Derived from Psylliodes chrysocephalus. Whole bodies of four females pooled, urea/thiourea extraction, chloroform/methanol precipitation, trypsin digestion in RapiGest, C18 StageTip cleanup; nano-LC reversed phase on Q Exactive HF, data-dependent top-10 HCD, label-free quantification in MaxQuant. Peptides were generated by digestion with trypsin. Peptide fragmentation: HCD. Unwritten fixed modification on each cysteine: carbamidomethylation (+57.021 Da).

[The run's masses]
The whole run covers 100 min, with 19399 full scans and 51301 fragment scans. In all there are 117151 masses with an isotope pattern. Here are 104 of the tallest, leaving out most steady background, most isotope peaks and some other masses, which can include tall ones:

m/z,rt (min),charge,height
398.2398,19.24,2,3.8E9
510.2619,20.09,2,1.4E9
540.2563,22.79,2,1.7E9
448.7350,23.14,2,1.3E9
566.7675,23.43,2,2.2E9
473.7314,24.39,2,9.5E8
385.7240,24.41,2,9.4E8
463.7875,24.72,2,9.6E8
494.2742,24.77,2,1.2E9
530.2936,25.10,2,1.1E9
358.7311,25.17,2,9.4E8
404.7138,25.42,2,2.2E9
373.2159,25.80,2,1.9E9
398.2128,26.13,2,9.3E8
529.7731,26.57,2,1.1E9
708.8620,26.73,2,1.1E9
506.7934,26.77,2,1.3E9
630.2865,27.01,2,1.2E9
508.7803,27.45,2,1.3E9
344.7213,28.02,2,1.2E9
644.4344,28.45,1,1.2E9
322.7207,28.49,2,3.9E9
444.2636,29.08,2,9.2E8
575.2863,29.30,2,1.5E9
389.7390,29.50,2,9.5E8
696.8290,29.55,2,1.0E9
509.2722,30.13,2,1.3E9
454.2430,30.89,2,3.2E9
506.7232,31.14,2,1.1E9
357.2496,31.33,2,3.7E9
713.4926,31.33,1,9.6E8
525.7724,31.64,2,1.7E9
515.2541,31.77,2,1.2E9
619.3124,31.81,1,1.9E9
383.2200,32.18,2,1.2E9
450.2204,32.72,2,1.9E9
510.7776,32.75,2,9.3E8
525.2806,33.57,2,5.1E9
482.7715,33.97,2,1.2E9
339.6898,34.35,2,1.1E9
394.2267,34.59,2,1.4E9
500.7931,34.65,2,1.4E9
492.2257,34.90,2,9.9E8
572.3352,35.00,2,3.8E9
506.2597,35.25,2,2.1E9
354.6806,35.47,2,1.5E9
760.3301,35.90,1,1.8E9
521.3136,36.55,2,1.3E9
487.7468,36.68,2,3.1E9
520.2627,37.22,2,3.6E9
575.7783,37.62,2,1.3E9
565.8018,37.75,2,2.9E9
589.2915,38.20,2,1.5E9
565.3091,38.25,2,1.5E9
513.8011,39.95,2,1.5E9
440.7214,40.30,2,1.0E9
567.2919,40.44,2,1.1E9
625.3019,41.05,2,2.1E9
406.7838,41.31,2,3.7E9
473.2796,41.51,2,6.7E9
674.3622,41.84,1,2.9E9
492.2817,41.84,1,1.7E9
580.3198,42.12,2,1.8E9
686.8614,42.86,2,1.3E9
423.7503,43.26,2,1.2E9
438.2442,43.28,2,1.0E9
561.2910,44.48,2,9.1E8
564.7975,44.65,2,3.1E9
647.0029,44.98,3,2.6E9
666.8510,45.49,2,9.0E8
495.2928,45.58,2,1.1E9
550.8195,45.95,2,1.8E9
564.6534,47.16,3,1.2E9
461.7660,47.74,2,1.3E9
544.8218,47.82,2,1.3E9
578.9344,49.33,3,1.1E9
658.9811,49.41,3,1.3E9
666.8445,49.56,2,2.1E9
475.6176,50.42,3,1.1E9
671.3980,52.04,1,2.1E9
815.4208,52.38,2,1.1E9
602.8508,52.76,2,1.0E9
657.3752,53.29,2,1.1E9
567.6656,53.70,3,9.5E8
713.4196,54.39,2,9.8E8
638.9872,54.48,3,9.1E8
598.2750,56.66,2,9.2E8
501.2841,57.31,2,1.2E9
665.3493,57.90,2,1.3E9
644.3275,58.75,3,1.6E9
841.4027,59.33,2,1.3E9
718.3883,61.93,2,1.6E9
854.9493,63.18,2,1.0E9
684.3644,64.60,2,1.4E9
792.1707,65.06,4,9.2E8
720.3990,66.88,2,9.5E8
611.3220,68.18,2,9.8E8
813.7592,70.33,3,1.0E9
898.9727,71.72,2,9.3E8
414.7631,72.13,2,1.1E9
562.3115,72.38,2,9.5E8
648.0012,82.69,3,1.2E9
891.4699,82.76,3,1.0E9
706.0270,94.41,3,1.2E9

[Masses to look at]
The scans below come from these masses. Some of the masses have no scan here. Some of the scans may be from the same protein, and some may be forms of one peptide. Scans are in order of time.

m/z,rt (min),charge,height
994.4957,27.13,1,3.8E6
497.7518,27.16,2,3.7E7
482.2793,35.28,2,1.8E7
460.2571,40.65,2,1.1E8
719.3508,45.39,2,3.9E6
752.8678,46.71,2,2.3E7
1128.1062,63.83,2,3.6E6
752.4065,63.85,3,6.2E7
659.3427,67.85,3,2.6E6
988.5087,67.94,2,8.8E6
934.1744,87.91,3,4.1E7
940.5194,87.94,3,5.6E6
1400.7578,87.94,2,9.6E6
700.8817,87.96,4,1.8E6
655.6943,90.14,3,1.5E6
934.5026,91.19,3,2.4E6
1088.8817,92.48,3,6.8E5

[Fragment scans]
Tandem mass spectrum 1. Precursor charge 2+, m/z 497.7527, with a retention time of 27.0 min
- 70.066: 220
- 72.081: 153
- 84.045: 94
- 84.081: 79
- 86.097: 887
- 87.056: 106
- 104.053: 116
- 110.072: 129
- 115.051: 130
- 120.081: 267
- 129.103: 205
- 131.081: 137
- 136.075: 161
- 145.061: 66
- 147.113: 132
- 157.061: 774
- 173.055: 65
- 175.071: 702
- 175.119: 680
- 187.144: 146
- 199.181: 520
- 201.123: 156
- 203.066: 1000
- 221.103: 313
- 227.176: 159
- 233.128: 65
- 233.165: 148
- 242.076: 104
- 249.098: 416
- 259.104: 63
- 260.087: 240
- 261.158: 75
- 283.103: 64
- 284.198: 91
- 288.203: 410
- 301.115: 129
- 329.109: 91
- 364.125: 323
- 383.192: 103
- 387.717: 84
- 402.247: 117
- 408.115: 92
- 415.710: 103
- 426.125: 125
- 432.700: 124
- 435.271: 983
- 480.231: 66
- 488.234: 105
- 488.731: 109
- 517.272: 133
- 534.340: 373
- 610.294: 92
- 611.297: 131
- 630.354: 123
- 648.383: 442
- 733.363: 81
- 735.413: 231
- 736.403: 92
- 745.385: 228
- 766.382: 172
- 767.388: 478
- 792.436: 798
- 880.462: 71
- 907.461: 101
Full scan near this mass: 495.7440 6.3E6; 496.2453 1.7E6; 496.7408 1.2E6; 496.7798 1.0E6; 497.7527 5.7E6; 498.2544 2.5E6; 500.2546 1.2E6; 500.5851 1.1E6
Assignments: 175.12 y(1) +R, 288.20 y(2) +L, 435.27 y(3) +F, 534.34 y(4) +V, 648.38 y(5) +N, 735.41 y(6) +S, 792.44 y(7) +G, 907.46 y(8) +D, 203.07 b(2) +SD, 260.09 b(3) +G, 387.72 y(7)-H2O++, 242.08 b(3)-H2O, 329.11 b(4)-H2O, 175.07 a(2), 145.06 internal GS, 173.06 internal DG, 233.17 internal FL-CO, 259.10 internal GSN, 261.16 internal FL, 72.08 imm(V), 86.10 imm(L/I), 87.06 imm(N), 120.08 imm(F)
Candidate peptides:
1) SDGSNVFLR [0.99]

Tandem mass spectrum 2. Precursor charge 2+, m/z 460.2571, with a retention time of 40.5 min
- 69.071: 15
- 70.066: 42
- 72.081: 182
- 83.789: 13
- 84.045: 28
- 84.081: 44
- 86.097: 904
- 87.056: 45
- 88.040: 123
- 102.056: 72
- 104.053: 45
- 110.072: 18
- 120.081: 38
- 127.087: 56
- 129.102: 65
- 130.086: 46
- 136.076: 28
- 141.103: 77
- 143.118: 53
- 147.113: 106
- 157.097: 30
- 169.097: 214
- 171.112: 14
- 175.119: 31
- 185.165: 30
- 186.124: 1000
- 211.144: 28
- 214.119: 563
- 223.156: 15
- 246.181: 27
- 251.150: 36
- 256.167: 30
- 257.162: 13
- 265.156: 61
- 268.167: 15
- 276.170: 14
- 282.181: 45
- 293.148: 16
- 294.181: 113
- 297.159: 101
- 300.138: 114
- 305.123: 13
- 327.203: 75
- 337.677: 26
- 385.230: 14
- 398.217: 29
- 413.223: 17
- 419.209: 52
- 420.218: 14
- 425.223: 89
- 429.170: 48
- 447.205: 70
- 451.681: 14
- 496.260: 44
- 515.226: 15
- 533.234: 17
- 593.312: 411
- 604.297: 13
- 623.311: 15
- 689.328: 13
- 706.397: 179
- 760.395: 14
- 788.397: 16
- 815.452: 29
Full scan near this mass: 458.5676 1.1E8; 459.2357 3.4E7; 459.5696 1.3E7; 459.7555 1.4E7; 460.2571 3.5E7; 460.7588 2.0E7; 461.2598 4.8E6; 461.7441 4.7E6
Assignments: 147.11 y(1) +K, 294.18 y(2) +F, 425.22 y(3) +M, 496.26 y(4) +A, 593.31 y(5) +P, 297.16 y(5)++, 706.40 y(6) +I, 214.12 b(2) +NV, 327.20 b(3) +I, 129.10 y(1)-H2O, 130.09 y(1)-NH3, 276.17 y(2)-H2O, 87.06 a(1), 186.12 a(2), 141.10 internal PA-CO, 169.10 internal PA, 211.14 internal IP, 282.18 internal IPA, 300.14 internal PAM, 413.22 internal IPAM, 447.21 internal PAMF, 70.07 imm(P), 72.08 imm(V), 84.08 imm(K-NH3), 86.10 imm(L/I), 104.05 imm(M), 120.08 imm(F)
Candidate peptides:
1) NVIPAMFK [0.99]

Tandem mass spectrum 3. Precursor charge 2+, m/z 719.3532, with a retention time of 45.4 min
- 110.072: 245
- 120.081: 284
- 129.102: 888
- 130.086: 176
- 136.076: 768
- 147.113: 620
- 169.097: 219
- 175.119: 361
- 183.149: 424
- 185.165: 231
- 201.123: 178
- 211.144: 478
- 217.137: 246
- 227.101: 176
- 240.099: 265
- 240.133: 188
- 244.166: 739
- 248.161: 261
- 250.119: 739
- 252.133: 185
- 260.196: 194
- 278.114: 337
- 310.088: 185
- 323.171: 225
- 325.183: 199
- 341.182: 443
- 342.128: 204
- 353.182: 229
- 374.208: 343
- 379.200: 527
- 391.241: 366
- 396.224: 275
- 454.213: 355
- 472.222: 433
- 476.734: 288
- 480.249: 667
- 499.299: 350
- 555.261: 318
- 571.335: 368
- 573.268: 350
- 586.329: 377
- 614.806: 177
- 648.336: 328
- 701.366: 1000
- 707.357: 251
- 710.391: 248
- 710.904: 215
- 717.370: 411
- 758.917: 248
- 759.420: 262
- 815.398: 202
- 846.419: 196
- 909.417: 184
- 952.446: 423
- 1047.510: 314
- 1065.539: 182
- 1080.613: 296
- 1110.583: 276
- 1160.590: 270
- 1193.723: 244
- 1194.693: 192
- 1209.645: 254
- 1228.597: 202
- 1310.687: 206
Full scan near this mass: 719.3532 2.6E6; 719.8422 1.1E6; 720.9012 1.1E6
Assignments: 147.11 y(1) +K, 1047.51 y(9), 1160.59 y(10) +L, 278.11 b(2) +NY, 129.10 y(1)-H2O, 130.09 y(1)-NH3, 374.21 y(3)-NH3, 250.12 a(2), 120.08 imm(F), 136.08 imm(Y)
Candidate peptides:
1) NYLNEQGDLPFK [0.90]

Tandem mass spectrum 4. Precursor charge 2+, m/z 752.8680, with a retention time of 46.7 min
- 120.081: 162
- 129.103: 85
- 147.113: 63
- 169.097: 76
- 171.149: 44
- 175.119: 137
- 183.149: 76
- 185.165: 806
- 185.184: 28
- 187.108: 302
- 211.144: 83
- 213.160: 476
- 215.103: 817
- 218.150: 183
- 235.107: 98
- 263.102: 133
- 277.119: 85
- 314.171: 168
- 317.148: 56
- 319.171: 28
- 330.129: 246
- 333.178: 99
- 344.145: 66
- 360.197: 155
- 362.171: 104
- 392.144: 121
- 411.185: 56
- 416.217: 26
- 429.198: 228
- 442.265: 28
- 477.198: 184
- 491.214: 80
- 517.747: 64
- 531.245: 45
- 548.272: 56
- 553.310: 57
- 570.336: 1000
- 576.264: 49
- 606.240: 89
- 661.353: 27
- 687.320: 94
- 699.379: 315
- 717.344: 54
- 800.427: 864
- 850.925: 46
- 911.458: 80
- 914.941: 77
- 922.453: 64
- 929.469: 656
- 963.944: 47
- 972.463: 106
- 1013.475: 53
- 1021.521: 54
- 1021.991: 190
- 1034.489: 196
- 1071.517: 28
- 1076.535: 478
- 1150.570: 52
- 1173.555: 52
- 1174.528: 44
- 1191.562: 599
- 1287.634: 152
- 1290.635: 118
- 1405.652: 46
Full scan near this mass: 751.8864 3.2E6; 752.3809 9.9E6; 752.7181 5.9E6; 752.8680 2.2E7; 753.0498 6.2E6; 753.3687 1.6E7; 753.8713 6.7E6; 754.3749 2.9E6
Assignments: 175.12 y(1) +R, 360.20 y(3) +GQ, 570.34 y(5) +PL, 699.38 y(6) +E, 800.43 y(7) +T, 929.47 y(8) +E, 1076.54 y(9) +F, 1191.56 y(10) +D, 1290.64 y(11) +V, 1405.65 y(12) +D, 215.10 b(2) +VD, 314.17 b(3) +V, 429.20 b(4) +D, 576.26 b(5) +F, 553.31 y(5)-NH3, 911.46 y(8)-H2O, 1173.56 y(10)-H2O, 1174.53 y(10)-NH3, 411.19 b(4)-H2O, 187.11 a(2), 548.27 a(5), 183.15 internal PL-CO, 211.14 internal PL, 235.11 internal DF-CO, 263.10 internal DF, 277.12 internal FE, 330.13 internal DVD, 362.17 internal VDF, 392.14 internal DFE, 477.20 internal DVDF, 491.21 internal VDFE, 120.08 imm(F)
Candidate peptides:
1) VDVDFETEPLGQR [0.99]

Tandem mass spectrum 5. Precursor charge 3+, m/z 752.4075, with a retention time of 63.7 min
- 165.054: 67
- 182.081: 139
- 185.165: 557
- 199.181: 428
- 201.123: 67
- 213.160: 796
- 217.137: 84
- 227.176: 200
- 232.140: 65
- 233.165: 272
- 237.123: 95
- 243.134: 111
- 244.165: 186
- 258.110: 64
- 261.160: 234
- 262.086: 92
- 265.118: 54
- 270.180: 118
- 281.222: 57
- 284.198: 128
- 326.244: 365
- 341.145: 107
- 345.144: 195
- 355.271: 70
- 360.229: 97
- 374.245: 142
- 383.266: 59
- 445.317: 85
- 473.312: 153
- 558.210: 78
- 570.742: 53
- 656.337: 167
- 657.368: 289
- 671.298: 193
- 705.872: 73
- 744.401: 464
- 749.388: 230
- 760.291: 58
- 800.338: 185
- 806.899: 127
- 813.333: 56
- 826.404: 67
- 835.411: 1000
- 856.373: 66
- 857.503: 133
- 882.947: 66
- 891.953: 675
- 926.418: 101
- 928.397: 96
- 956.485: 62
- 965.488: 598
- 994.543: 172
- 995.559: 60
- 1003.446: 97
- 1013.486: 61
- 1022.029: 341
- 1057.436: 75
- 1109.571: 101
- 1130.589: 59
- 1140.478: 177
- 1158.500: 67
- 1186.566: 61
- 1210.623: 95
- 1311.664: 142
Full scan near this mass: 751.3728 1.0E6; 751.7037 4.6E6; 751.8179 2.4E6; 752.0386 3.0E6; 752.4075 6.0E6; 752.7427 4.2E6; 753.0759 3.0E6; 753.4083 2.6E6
Assignments: 232.14 y(2) +GR, 657.37 y(7), 744.40 y(8) +S, 994.54 y(10) +HI, 1109.57 y(11) +D, 1210.62 y(12) +T, 1311.66 y(13) +T, 656.34 y(13)++, 705.87 y(14)++ +V, 749.39 y(15)++ +S, 806.90 y(16)++ +D, 835.41 y(17)++ +G, 891.95 y(18)++ +L, 965.49 y(19)++ +F, 1022.03 y(20)++ +L, 213.16 b(2) +VL, 326.24 b(3) +L, 473.31 b(4) +F, 826.40 y(17)-H2O++, 882.95 y(18)-H2O++, 956.49 y(19)-H2O++, 185.17 a(2), 445.32 a(4), 199.18 internal LL-CO, 201.12 internal VT, 227.18 internal LL, 233.17 internal LF-CO, 261.16 internal LF, 374.25 internal LLF
Candidate peptides:
1) VLLFLGDSVTTDHISPAGSIGR [0.99]

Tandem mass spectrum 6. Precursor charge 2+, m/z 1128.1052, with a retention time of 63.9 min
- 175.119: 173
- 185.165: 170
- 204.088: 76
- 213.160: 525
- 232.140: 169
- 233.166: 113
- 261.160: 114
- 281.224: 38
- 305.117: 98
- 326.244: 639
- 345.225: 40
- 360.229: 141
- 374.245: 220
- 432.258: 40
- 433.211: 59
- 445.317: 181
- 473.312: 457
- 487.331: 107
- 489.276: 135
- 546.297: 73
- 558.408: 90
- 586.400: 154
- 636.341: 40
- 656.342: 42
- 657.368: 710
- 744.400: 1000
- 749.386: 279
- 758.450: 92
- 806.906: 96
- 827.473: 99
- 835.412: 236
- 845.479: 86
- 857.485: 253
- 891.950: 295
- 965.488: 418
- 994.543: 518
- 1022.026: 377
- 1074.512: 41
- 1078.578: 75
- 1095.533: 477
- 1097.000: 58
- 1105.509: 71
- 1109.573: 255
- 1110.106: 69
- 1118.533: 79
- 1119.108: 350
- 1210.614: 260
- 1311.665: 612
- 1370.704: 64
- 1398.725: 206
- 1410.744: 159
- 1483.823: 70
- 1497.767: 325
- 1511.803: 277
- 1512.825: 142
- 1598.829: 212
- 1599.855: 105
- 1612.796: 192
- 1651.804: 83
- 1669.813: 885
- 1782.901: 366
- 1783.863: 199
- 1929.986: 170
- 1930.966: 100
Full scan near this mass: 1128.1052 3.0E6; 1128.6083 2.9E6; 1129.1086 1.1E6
The same neutral mass as scan 5, in a different charge state and at about the same time. Recurring here: that scan's y(13), y(13)++, y(15)++, y(16)++, y(17)++, y(18)++, y(19)++ and y(20)++.
Assignments: 175.12 y(1) +R, 232.14 y(2) +G, 345.23 y(3) +I, 432.26 y(4) +S, 489.28 y(5) +G, 657.37 y(7) +PA, 744.40 y(8) +S, 857.49 y(9) +I, 994.54 y(10) +H, 1109.57 y(11) +D, 1210.61 y(12) +T, 1311.67 y(13) +T, 656.34 y(13)++, 1410.74 y(14) +V, 1497.77 y(15) +S, 749.39 y(15)++, 1612.80 y(16) +D, 806.91 y(16)++, 1669.81 y(17) +G, 835.41 y(17)++, 1782.90 y(18) +L, 891.95 y(18)++, 1929.99 y(19) +F, 965.49 y(19)++, 1022.03 y(20)++ +L, 1078.58 y(21)++ +L, 213.16 b(2) +VL, 326.24 b(3) +L, 473.31 b(4) +F, 586.40 b(5) +L, 758.45 b(7) +GD, 845.48 b(8) +S, 1398.73 b(13), 1511.80 b(14) +I, 1598.83 b(15) +S, 1651.80 y(17)-H2O, 827.47 b(8)-H2O, 185.17 a(2), 445.32 a(4), 1483.82 a(14), 1119.11 precursor-H2O++, 233.17 internal LF-CO, 261.16 internal LF, 374.25 internal LLF, 433.21 internal FLGD, 487.33 internal LLFL
Candidate peptides:
1) VLLFLGDSVTTDHISPAGSIGR [0.99]

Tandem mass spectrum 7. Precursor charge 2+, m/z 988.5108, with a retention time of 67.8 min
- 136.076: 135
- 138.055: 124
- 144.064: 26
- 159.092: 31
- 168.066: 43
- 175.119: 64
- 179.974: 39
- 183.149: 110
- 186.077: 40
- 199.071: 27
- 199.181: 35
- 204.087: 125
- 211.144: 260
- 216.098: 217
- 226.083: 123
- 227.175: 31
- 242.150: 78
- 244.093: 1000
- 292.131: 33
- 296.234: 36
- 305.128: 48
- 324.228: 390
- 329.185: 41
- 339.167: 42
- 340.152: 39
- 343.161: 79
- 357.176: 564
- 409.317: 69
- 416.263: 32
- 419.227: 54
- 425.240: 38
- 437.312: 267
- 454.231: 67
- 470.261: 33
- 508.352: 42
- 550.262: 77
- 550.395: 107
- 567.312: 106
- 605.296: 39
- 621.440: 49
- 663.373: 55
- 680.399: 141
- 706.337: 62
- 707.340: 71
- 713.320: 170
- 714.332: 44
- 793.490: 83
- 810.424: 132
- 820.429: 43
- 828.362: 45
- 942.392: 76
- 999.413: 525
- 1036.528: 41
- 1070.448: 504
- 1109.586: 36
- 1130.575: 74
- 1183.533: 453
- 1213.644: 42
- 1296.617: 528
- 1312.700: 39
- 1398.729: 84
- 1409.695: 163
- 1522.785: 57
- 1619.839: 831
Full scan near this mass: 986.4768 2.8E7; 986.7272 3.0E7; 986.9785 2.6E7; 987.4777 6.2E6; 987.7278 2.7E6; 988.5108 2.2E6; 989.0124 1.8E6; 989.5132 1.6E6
Assignments: 175.12 y(1) +R, 550.26 y(6), 713.32 y(7) +Y, 942.39 y(9) +ND, 999.41 y(10) +G, 1070.45 y(11) +A, 1183.53 y(12) +I, 1296.62 y(13) +I, 1409.70 y(14) +I, 1522.79 y(15) +L, 1619.84 y(16) +P, 810.42 y(16)++, 244.09 b(2) +NE, 357.18 b(3) +I, 454.23 b(4) +P, 567.31 b(5) +L, 680.40 b(6) +I, 226.08 b(2)-H2O, 339.17 b(3)-H2O, 340.15 b(3)-NH3, 663.37 b(6)-NH3, 216.10 a(2), 329.19 a(3), 183.15 internal IP-CO, 199.18 internal LI-CO, 211.14 internal IP, 227.18 internal LI, 242.15 internal IAG, 324.23 internal IPL, 437.31 internal IPLI, 550.40 internal PLIII, 136.08 imm(Y)
Candidate peptides:
1) NEIPLIIIAGNDYGSGSSR [0.99]

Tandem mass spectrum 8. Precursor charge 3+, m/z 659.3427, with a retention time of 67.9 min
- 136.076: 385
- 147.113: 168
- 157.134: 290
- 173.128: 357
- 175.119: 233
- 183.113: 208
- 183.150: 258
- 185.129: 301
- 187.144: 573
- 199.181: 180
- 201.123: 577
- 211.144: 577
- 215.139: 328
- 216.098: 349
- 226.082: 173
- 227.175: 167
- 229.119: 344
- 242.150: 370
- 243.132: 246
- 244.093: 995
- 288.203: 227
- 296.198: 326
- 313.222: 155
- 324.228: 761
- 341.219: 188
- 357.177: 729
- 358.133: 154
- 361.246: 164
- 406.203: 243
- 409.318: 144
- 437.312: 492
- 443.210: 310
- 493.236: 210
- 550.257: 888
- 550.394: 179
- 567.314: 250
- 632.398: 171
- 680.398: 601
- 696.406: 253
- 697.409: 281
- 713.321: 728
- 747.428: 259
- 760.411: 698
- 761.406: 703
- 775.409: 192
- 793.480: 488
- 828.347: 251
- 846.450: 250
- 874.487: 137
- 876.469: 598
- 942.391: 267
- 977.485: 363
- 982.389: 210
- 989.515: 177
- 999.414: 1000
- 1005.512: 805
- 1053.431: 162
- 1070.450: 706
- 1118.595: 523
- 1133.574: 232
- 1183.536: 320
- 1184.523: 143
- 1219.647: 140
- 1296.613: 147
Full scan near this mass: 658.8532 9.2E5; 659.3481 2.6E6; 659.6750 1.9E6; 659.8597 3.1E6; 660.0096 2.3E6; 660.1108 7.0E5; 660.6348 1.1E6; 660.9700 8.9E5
Same neutral mass as scan 7, in a different charge state and at about the same time. The peaks in common include that scan's y(1), y(6), y(7), y(9), y(10), y(11), y(12) and y(13).
Assignments: 175.12 y(1) +R, 406.20 y(4) +GSS, 493.24 y(5) +S, 550.26 y(6) +G, 713.32 y(7) +Y, 828.35 y(8) +D, 942.39 y(9) +N, 999.41 y(10) +G, 1070.45 y(11) +A, 1183.54 y(12) +I, 1296.61 y(13) +I, 244.09 b(2) +NE, 357.18 b(3) +I, 567.31 b(5) +PL, 680.40 b(6) +I, 793.48 b(7) +I, 982.39 y(10)-NH3, 1053.43 y(11)-NH3, 226.08 b(2)-H2O, 216.10 a(2), 157.13 internal IA-CO, 183.15 internal IP-CO, 185.13 internal IA, 199.18 internal LI-CO, 211.14 internal IP, 215.14 internal EI-CO, 227.18 internal LI, 242.15 internal IAG, 243.13 internal EI, 324.23 internal IPL, 358.13 internal AGND, 437.31 internal IPLI, 550.39 internal PLIII, 136.08 imm(Y)
Candidate peptides:
1) NEIPLIIIAGNDYGSGSSR [0.99]
Further peaks fit a co-eluting peptide: VTIEEDGTITIK [z=2] - 147.11 y(1), 201.12 b(2), 361.25 y(3), 632.40 y(6), 747.43 y(7), 876.47 y(8), 1005.51 y(9), 1118.60 y(10), 1219.65 y(11)

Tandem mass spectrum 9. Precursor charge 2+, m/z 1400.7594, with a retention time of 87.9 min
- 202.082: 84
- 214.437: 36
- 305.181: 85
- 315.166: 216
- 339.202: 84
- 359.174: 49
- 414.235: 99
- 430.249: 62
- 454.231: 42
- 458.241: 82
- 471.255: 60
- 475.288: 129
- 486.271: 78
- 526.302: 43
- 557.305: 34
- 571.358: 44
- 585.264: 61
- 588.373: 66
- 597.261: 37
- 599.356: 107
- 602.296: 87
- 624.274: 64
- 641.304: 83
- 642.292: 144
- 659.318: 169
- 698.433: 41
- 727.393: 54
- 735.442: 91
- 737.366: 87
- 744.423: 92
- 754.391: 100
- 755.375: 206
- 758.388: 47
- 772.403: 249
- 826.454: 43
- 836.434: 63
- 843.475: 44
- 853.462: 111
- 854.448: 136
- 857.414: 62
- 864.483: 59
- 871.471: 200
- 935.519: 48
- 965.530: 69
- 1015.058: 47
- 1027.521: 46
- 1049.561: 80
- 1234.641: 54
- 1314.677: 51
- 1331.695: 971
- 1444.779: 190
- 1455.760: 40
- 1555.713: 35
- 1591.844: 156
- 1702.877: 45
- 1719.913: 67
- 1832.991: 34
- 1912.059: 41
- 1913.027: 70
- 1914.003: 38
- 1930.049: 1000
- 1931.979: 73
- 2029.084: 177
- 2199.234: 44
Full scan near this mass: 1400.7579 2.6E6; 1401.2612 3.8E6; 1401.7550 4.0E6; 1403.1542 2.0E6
Assignments: 305.18 y(3) +TGK, 475.29 y(5) +GL, 588.37 y(6) +L, 735.44 y(7) +F, 864.48 y(8) +E, 935.52 y(9) +A, 1049.56 y(10) +N, 1234.64 y(12) +GQ, 1331.70 y(13) +P, 1444.78 y(14) +L, 1591.84 y(15) +F, 1719.91 y(16) +Q, 1832.99 y(17) +L, 1930.05 y(18) +P, 965.53 y(18)++, 1015.06 y(19)++ +V, 2199.23 y(21) +GI, 202.08 b(2) +SN, 315.17 b(3) +L, 414.24 b(4) +V, 471.26 b(5) +G, 602.30 b(6) +M, 659.32 b(7) +G, 772.40 b(8) +I, 871.47 b(9) +V, 1314.68 y(13)-NH3, 1702.88 y(16)-NH3, 1913.03 y(18)-NH3, 454.23 b(5)-NH3, 641.30 b(7)-H2O, 642.29 b(7)-NH3, 754.39 b(8)-H2O, 755.38 b(8)-NH3, 853.46 b(9)-H2O, 854.45 b(9)-NH3, 843.48 a(9), 339.20 internal PLQ, 359.17 internal GMGI, 486.27 internal PLQF, 597.26 internal PGQNAE, 599.36 internal PLQFL
Candidate peptides:
1) SNLVGMGIVPLQFLPGQNAEFLGLTGK [0.99]

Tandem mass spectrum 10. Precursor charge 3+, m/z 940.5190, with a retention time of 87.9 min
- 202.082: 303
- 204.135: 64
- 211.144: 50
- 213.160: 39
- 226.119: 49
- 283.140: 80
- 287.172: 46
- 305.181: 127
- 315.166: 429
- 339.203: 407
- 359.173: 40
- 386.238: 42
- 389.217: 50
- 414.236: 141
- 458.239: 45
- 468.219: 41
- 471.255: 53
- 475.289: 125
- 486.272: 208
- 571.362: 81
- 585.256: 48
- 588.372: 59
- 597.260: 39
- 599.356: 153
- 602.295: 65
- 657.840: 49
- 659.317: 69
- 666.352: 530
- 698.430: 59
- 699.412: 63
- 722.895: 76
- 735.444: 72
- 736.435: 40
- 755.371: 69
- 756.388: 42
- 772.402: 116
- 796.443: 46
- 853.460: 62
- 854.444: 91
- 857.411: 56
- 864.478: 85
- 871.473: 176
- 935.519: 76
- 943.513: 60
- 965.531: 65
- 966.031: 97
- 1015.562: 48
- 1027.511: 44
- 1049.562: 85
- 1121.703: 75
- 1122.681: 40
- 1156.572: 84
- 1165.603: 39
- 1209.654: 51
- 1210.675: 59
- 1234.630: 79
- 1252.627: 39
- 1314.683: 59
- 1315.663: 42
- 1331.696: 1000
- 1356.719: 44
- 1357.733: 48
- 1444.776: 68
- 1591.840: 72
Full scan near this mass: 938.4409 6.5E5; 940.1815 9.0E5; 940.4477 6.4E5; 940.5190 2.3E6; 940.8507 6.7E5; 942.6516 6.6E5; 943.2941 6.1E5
Assignments: 204.14 y(2) +GK, 305.18 y(3) +T, 475.29 y(5) +GL, 588.37 y(6) +L, 735.44 y(7) +F, 864.48 y(8) +E, 935.52 y(9) +A, 1049.56 y(10) +N, 1234.63 y(12) +GQ, 1331.70 y(13) +P, 666.35 y(13)++, 1444.78 y(14) +L, 722.90 y(14)++, 1591.84 y(15) +F, 202.08 b(2) +SN, 315.17 b(3) +L, 414.24 b(4) +V, 471.26 b(5) +G, 602.30 b(6) +M, 659.32 b(7) +G, 772.40 b(8) +I, 871.47 b(9) +V, 1314.68 y(13)-NH3, 657.84 y(13)-NH3++, 1356.72 y(26)-NH3++, 755.37 b(8)-NH3, 853.46 b(9)-H2O, 854.44 b(9)-NH3, 287.17 a(3), 386.24 a(4), 211.14 internal LP, 213.16 internal LV, 283.14 internal PGQ, 359.17 internal GMGI, 389.22 internal LQF, 468.22 internal PGQNA, 486.27 internal QFLP, 597.26 internal PGQNAE
Candidate peptides:
1) SNLVGMGIVP(ox)LQFLPGQNAEFLGLTGK as its M+3 isotope [0.90]

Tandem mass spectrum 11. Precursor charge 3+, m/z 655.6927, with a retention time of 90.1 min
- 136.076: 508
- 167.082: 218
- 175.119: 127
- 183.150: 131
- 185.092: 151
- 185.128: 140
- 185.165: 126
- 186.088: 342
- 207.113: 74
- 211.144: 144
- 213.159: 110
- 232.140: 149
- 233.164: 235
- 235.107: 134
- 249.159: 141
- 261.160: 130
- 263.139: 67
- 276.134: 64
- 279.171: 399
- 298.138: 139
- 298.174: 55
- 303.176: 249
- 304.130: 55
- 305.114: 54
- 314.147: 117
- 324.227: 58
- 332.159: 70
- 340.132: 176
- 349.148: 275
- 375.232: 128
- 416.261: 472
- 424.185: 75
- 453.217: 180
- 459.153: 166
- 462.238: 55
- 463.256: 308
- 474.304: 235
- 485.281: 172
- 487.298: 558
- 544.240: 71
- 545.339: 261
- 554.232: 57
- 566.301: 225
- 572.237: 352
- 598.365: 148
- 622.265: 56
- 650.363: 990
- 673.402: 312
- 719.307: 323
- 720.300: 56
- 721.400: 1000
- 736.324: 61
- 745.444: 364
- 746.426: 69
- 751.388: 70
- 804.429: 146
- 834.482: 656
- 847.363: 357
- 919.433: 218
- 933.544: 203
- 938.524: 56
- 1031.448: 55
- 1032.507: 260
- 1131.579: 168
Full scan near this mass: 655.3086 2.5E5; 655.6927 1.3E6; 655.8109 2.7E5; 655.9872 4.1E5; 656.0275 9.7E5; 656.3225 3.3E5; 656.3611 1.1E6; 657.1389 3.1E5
Assignments: 175.12 y(1) +R, 232.14 y(2) +G, 303.18 y(3) +A, 416.26 y(4) +I, 487.30 y(5) +A, 650.36 y(6) +Y, 721.40 y(7) +A, 834.48 y(8) +I, 933.54 y(9) +V, 186.09 b(2) +AN, 349.15 b(3) +Y, 462.24 b(4) +L, 622.27 b(5) +C, 919.43 b(8) +SPL, 1032.51 b(9) +L, 1131.58 b(10) +V, 167.08 internal SP-H2O, 183.15 internal PL-CO, 185.09 internal SP, 185.13 internal IA, 185.17 internal LV-CO, 207.11 internal AY-CO, 211.14 internal PL, 213.16 internal LV, 235.11 internal AY, 298.17 internal SPL, 324.23 internal PLL, 136.08 imm(Y)
Candidate peptides:
1) ANYLCSPLLVIAYAIAGR [0.99]

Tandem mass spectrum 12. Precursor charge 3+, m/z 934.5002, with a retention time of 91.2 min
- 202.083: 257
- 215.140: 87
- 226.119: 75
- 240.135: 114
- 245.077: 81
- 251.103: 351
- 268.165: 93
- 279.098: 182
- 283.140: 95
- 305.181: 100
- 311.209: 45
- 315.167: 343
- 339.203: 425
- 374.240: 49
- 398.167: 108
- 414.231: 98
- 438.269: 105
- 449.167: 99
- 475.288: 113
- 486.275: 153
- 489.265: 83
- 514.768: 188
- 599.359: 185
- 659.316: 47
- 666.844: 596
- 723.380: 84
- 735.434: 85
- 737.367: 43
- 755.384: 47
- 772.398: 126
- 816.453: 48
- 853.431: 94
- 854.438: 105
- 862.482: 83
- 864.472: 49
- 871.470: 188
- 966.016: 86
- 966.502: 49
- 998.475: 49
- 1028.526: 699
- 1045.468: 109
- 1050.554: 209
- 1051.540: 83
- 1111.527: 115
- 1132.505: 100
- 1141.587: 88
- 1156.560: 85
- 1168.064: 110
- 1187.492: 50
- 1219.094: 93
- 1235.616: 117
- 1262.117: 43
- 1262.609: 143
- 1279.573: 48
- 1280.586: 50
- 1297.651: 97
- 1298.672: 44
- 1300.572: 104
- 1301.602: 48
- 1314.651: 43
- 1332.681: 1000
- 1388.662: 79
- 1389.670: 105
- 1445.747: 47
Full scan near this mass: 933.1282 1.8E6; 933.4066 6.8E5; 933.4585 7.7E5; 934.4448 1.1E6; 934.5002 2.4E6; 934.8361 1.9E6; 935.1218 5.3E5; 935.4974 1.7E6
Against scan 9, this peptide measures about 0.97 Da heavier. Shared peaks include scan 9's b(4), b(7), b(8), b(9), y(3), y(5), y(7) and y(8). Moved by the same mass, divided by the ion's charge: scan 9's y(10) to 1050.55, y(12) to 1235.62, y(13) to 1332.68, y(14) to 1445.75, y(18)++ to 966.02.
Assignments: 305.18 y(3) +TGK, 475.29 y(5) +GL, 735.43 y(7) +FL, 864.47 y(8) +E, 1050.55 y(10) +N(deam)A, 1235.62 y(12) +GQ, 1332.68 y(13) +P, 666.84 y(13)++, 1445.75 y(14) +L, 723.38 y(14)++, 966.02 y(18)++, 202.08 b(2) +SN, 315.17 b(3) +L, 414.23 b(4) +V, 659.32 b(7) +GMG, 772.40 b(8) +I, 871.47 b(9) +V, 1314.65 y(13)-H2O, 755.38 b(8)-NH3, 854.44 b(9)-NH3, 215.14 internal LT, 268.17 internal LPG, 283.14 internal PGQ, 339.20 internal PLQ, 398.17 internal PGQN(deam), 438.27 internal VPLQ
Candidate peptides:
1) SNLVGMGIVPLQFLPGQN(deam)AEFLGLTGK [0.95]

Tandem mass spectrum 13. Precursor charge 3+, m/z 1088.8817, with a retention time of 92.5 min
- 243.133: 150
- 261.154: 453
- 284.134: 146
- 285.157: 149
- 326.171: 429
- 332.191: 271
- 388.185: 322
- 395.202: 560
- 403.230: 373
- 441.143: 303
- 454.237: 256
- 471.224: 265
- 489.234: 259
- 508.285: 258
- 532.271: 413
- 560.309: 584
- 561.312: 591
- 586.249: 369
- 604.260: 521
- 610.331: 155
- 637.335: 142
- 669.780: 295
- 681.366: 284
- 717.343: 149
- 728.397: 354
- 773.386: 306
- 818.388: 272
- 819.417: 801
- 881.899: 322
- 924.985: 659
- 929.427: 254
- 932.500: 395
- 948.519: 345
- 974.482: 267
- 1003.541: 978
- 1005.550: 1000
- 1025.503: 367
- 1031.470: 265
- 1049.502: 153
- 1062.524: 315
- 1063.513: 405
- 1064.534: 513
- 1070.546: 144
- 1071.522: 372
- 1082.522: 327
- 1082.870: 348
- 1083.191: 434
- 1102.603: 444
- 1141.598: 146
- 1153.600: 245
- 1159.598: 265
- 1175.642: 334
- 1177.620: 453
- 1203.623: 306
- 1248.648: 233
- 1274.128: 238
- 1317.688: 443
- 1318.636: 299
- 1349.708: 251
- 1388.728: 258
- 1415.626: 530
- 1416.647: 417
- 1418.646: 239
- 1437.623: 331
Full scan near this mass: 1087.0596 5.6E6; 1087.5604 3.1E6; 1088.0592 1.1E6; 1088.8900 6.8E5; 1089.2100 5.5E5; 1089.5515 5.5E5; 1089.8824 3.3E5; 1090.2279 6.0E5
Assignments: nothing assigned
Candidate peptides: unassigned
Seems to contain ions of: IPIIGLGTFQATNESELETALNEALEIGYR [z=3] - 395.20 y(3), 508.29 y(4), 637.34 y(5), 1064.53 y(9), 1177.62 y(10), 1349.71 y(12)

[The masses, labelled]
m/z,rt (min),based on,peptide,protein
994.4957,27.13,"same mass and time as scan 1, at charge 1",SDGSNVFLR,Cytoplasmic aconitate hydratase (A0A9P0DBD9)
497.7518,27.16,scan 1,SDGSNVFLR,Cytoplasmic aconitate hydratase (A0A9P0DBD9)
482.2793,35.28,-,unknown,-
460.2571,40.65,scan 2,NVIPAMFK,Cytoplasmic aconitate hydratase (A0A9P0DBD9)
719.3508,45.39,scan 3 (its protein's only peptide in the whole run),NYLNEQGDLPFK,E3 ubiquitin-protein ligase (A0A9P0CH20) (rests on one peptide)
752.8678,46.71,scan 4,VDVDFETEPLGQR,Cytoplasmic aconitate hydratase (A0A9P0DBD9)
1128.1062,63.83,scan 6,VLLFLGDSVTTDHISPAGSIGR,Cytoplasmic aconitate hydratase (A0A9P0DBD9)
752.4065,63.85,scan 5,VLLFLGDSVTTDHISPAGSIGR,Cytoplasmic aconitate hydratase (A0A9P0DBD9)
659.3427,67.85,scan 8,NEIPLIIIAGNDYGSGSSR,Cytoplasmic aconitate hydratase (A0A9P0DBD9)
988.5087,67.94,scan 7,NEIPLIIIAGNDYGSGSSR,Cytoplasmic aconitate hydratase (A0A9P0DBD9)
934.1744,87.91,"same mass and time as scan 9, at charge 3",SNLVGMGIVPLQFLPGQNAEFLGLTGK,Cytoplasmic aconitate hydratase (A0A9P0DBD9)
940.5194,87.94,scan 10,SNLVGMGIVP(ox)LQFLPGQNAEFLGLTGK as its M+3 isotope,Cytoplasmic aconitate hydratase (A0A9P0DBD9)
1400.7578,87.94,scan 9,SNLVGMGIVPLQFLPGQNAEFLGLTGK,Cytoplasmic aconitate hydratase (A0A9P0DBD9)
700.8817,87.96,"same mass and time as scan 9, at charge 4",SNLVGMGIVPLQFLPGQNAEFLGLTGK,Cytoplasmic aconitate hydratase (A0A9P0DBD9)
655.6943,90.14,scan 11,ANYLCSPLLVIAYAIAGR,Cytoplasmic aconitate hydratase (A0A9P0DBD9)
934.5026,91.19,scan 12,SNLVGMGIVPLQFLPGQN(deam)AEFLGLTGK,Cytoplasmic aconitate hydratase (A0A9P0DBD9)
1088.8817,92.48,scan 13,unknown,-

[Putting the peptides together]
- Scans 1, 2, 4, 5, 6, 7, 8, 9, 10, 11 and 12: 7 peptides of Cytoplasmic aconitate hydratase (PSYICH_LOCUS13773, A0A9P0DBD9). These scans cover residues 553-592, 608-615, 672-693, 767-785 and 811-837 of its 894 residues.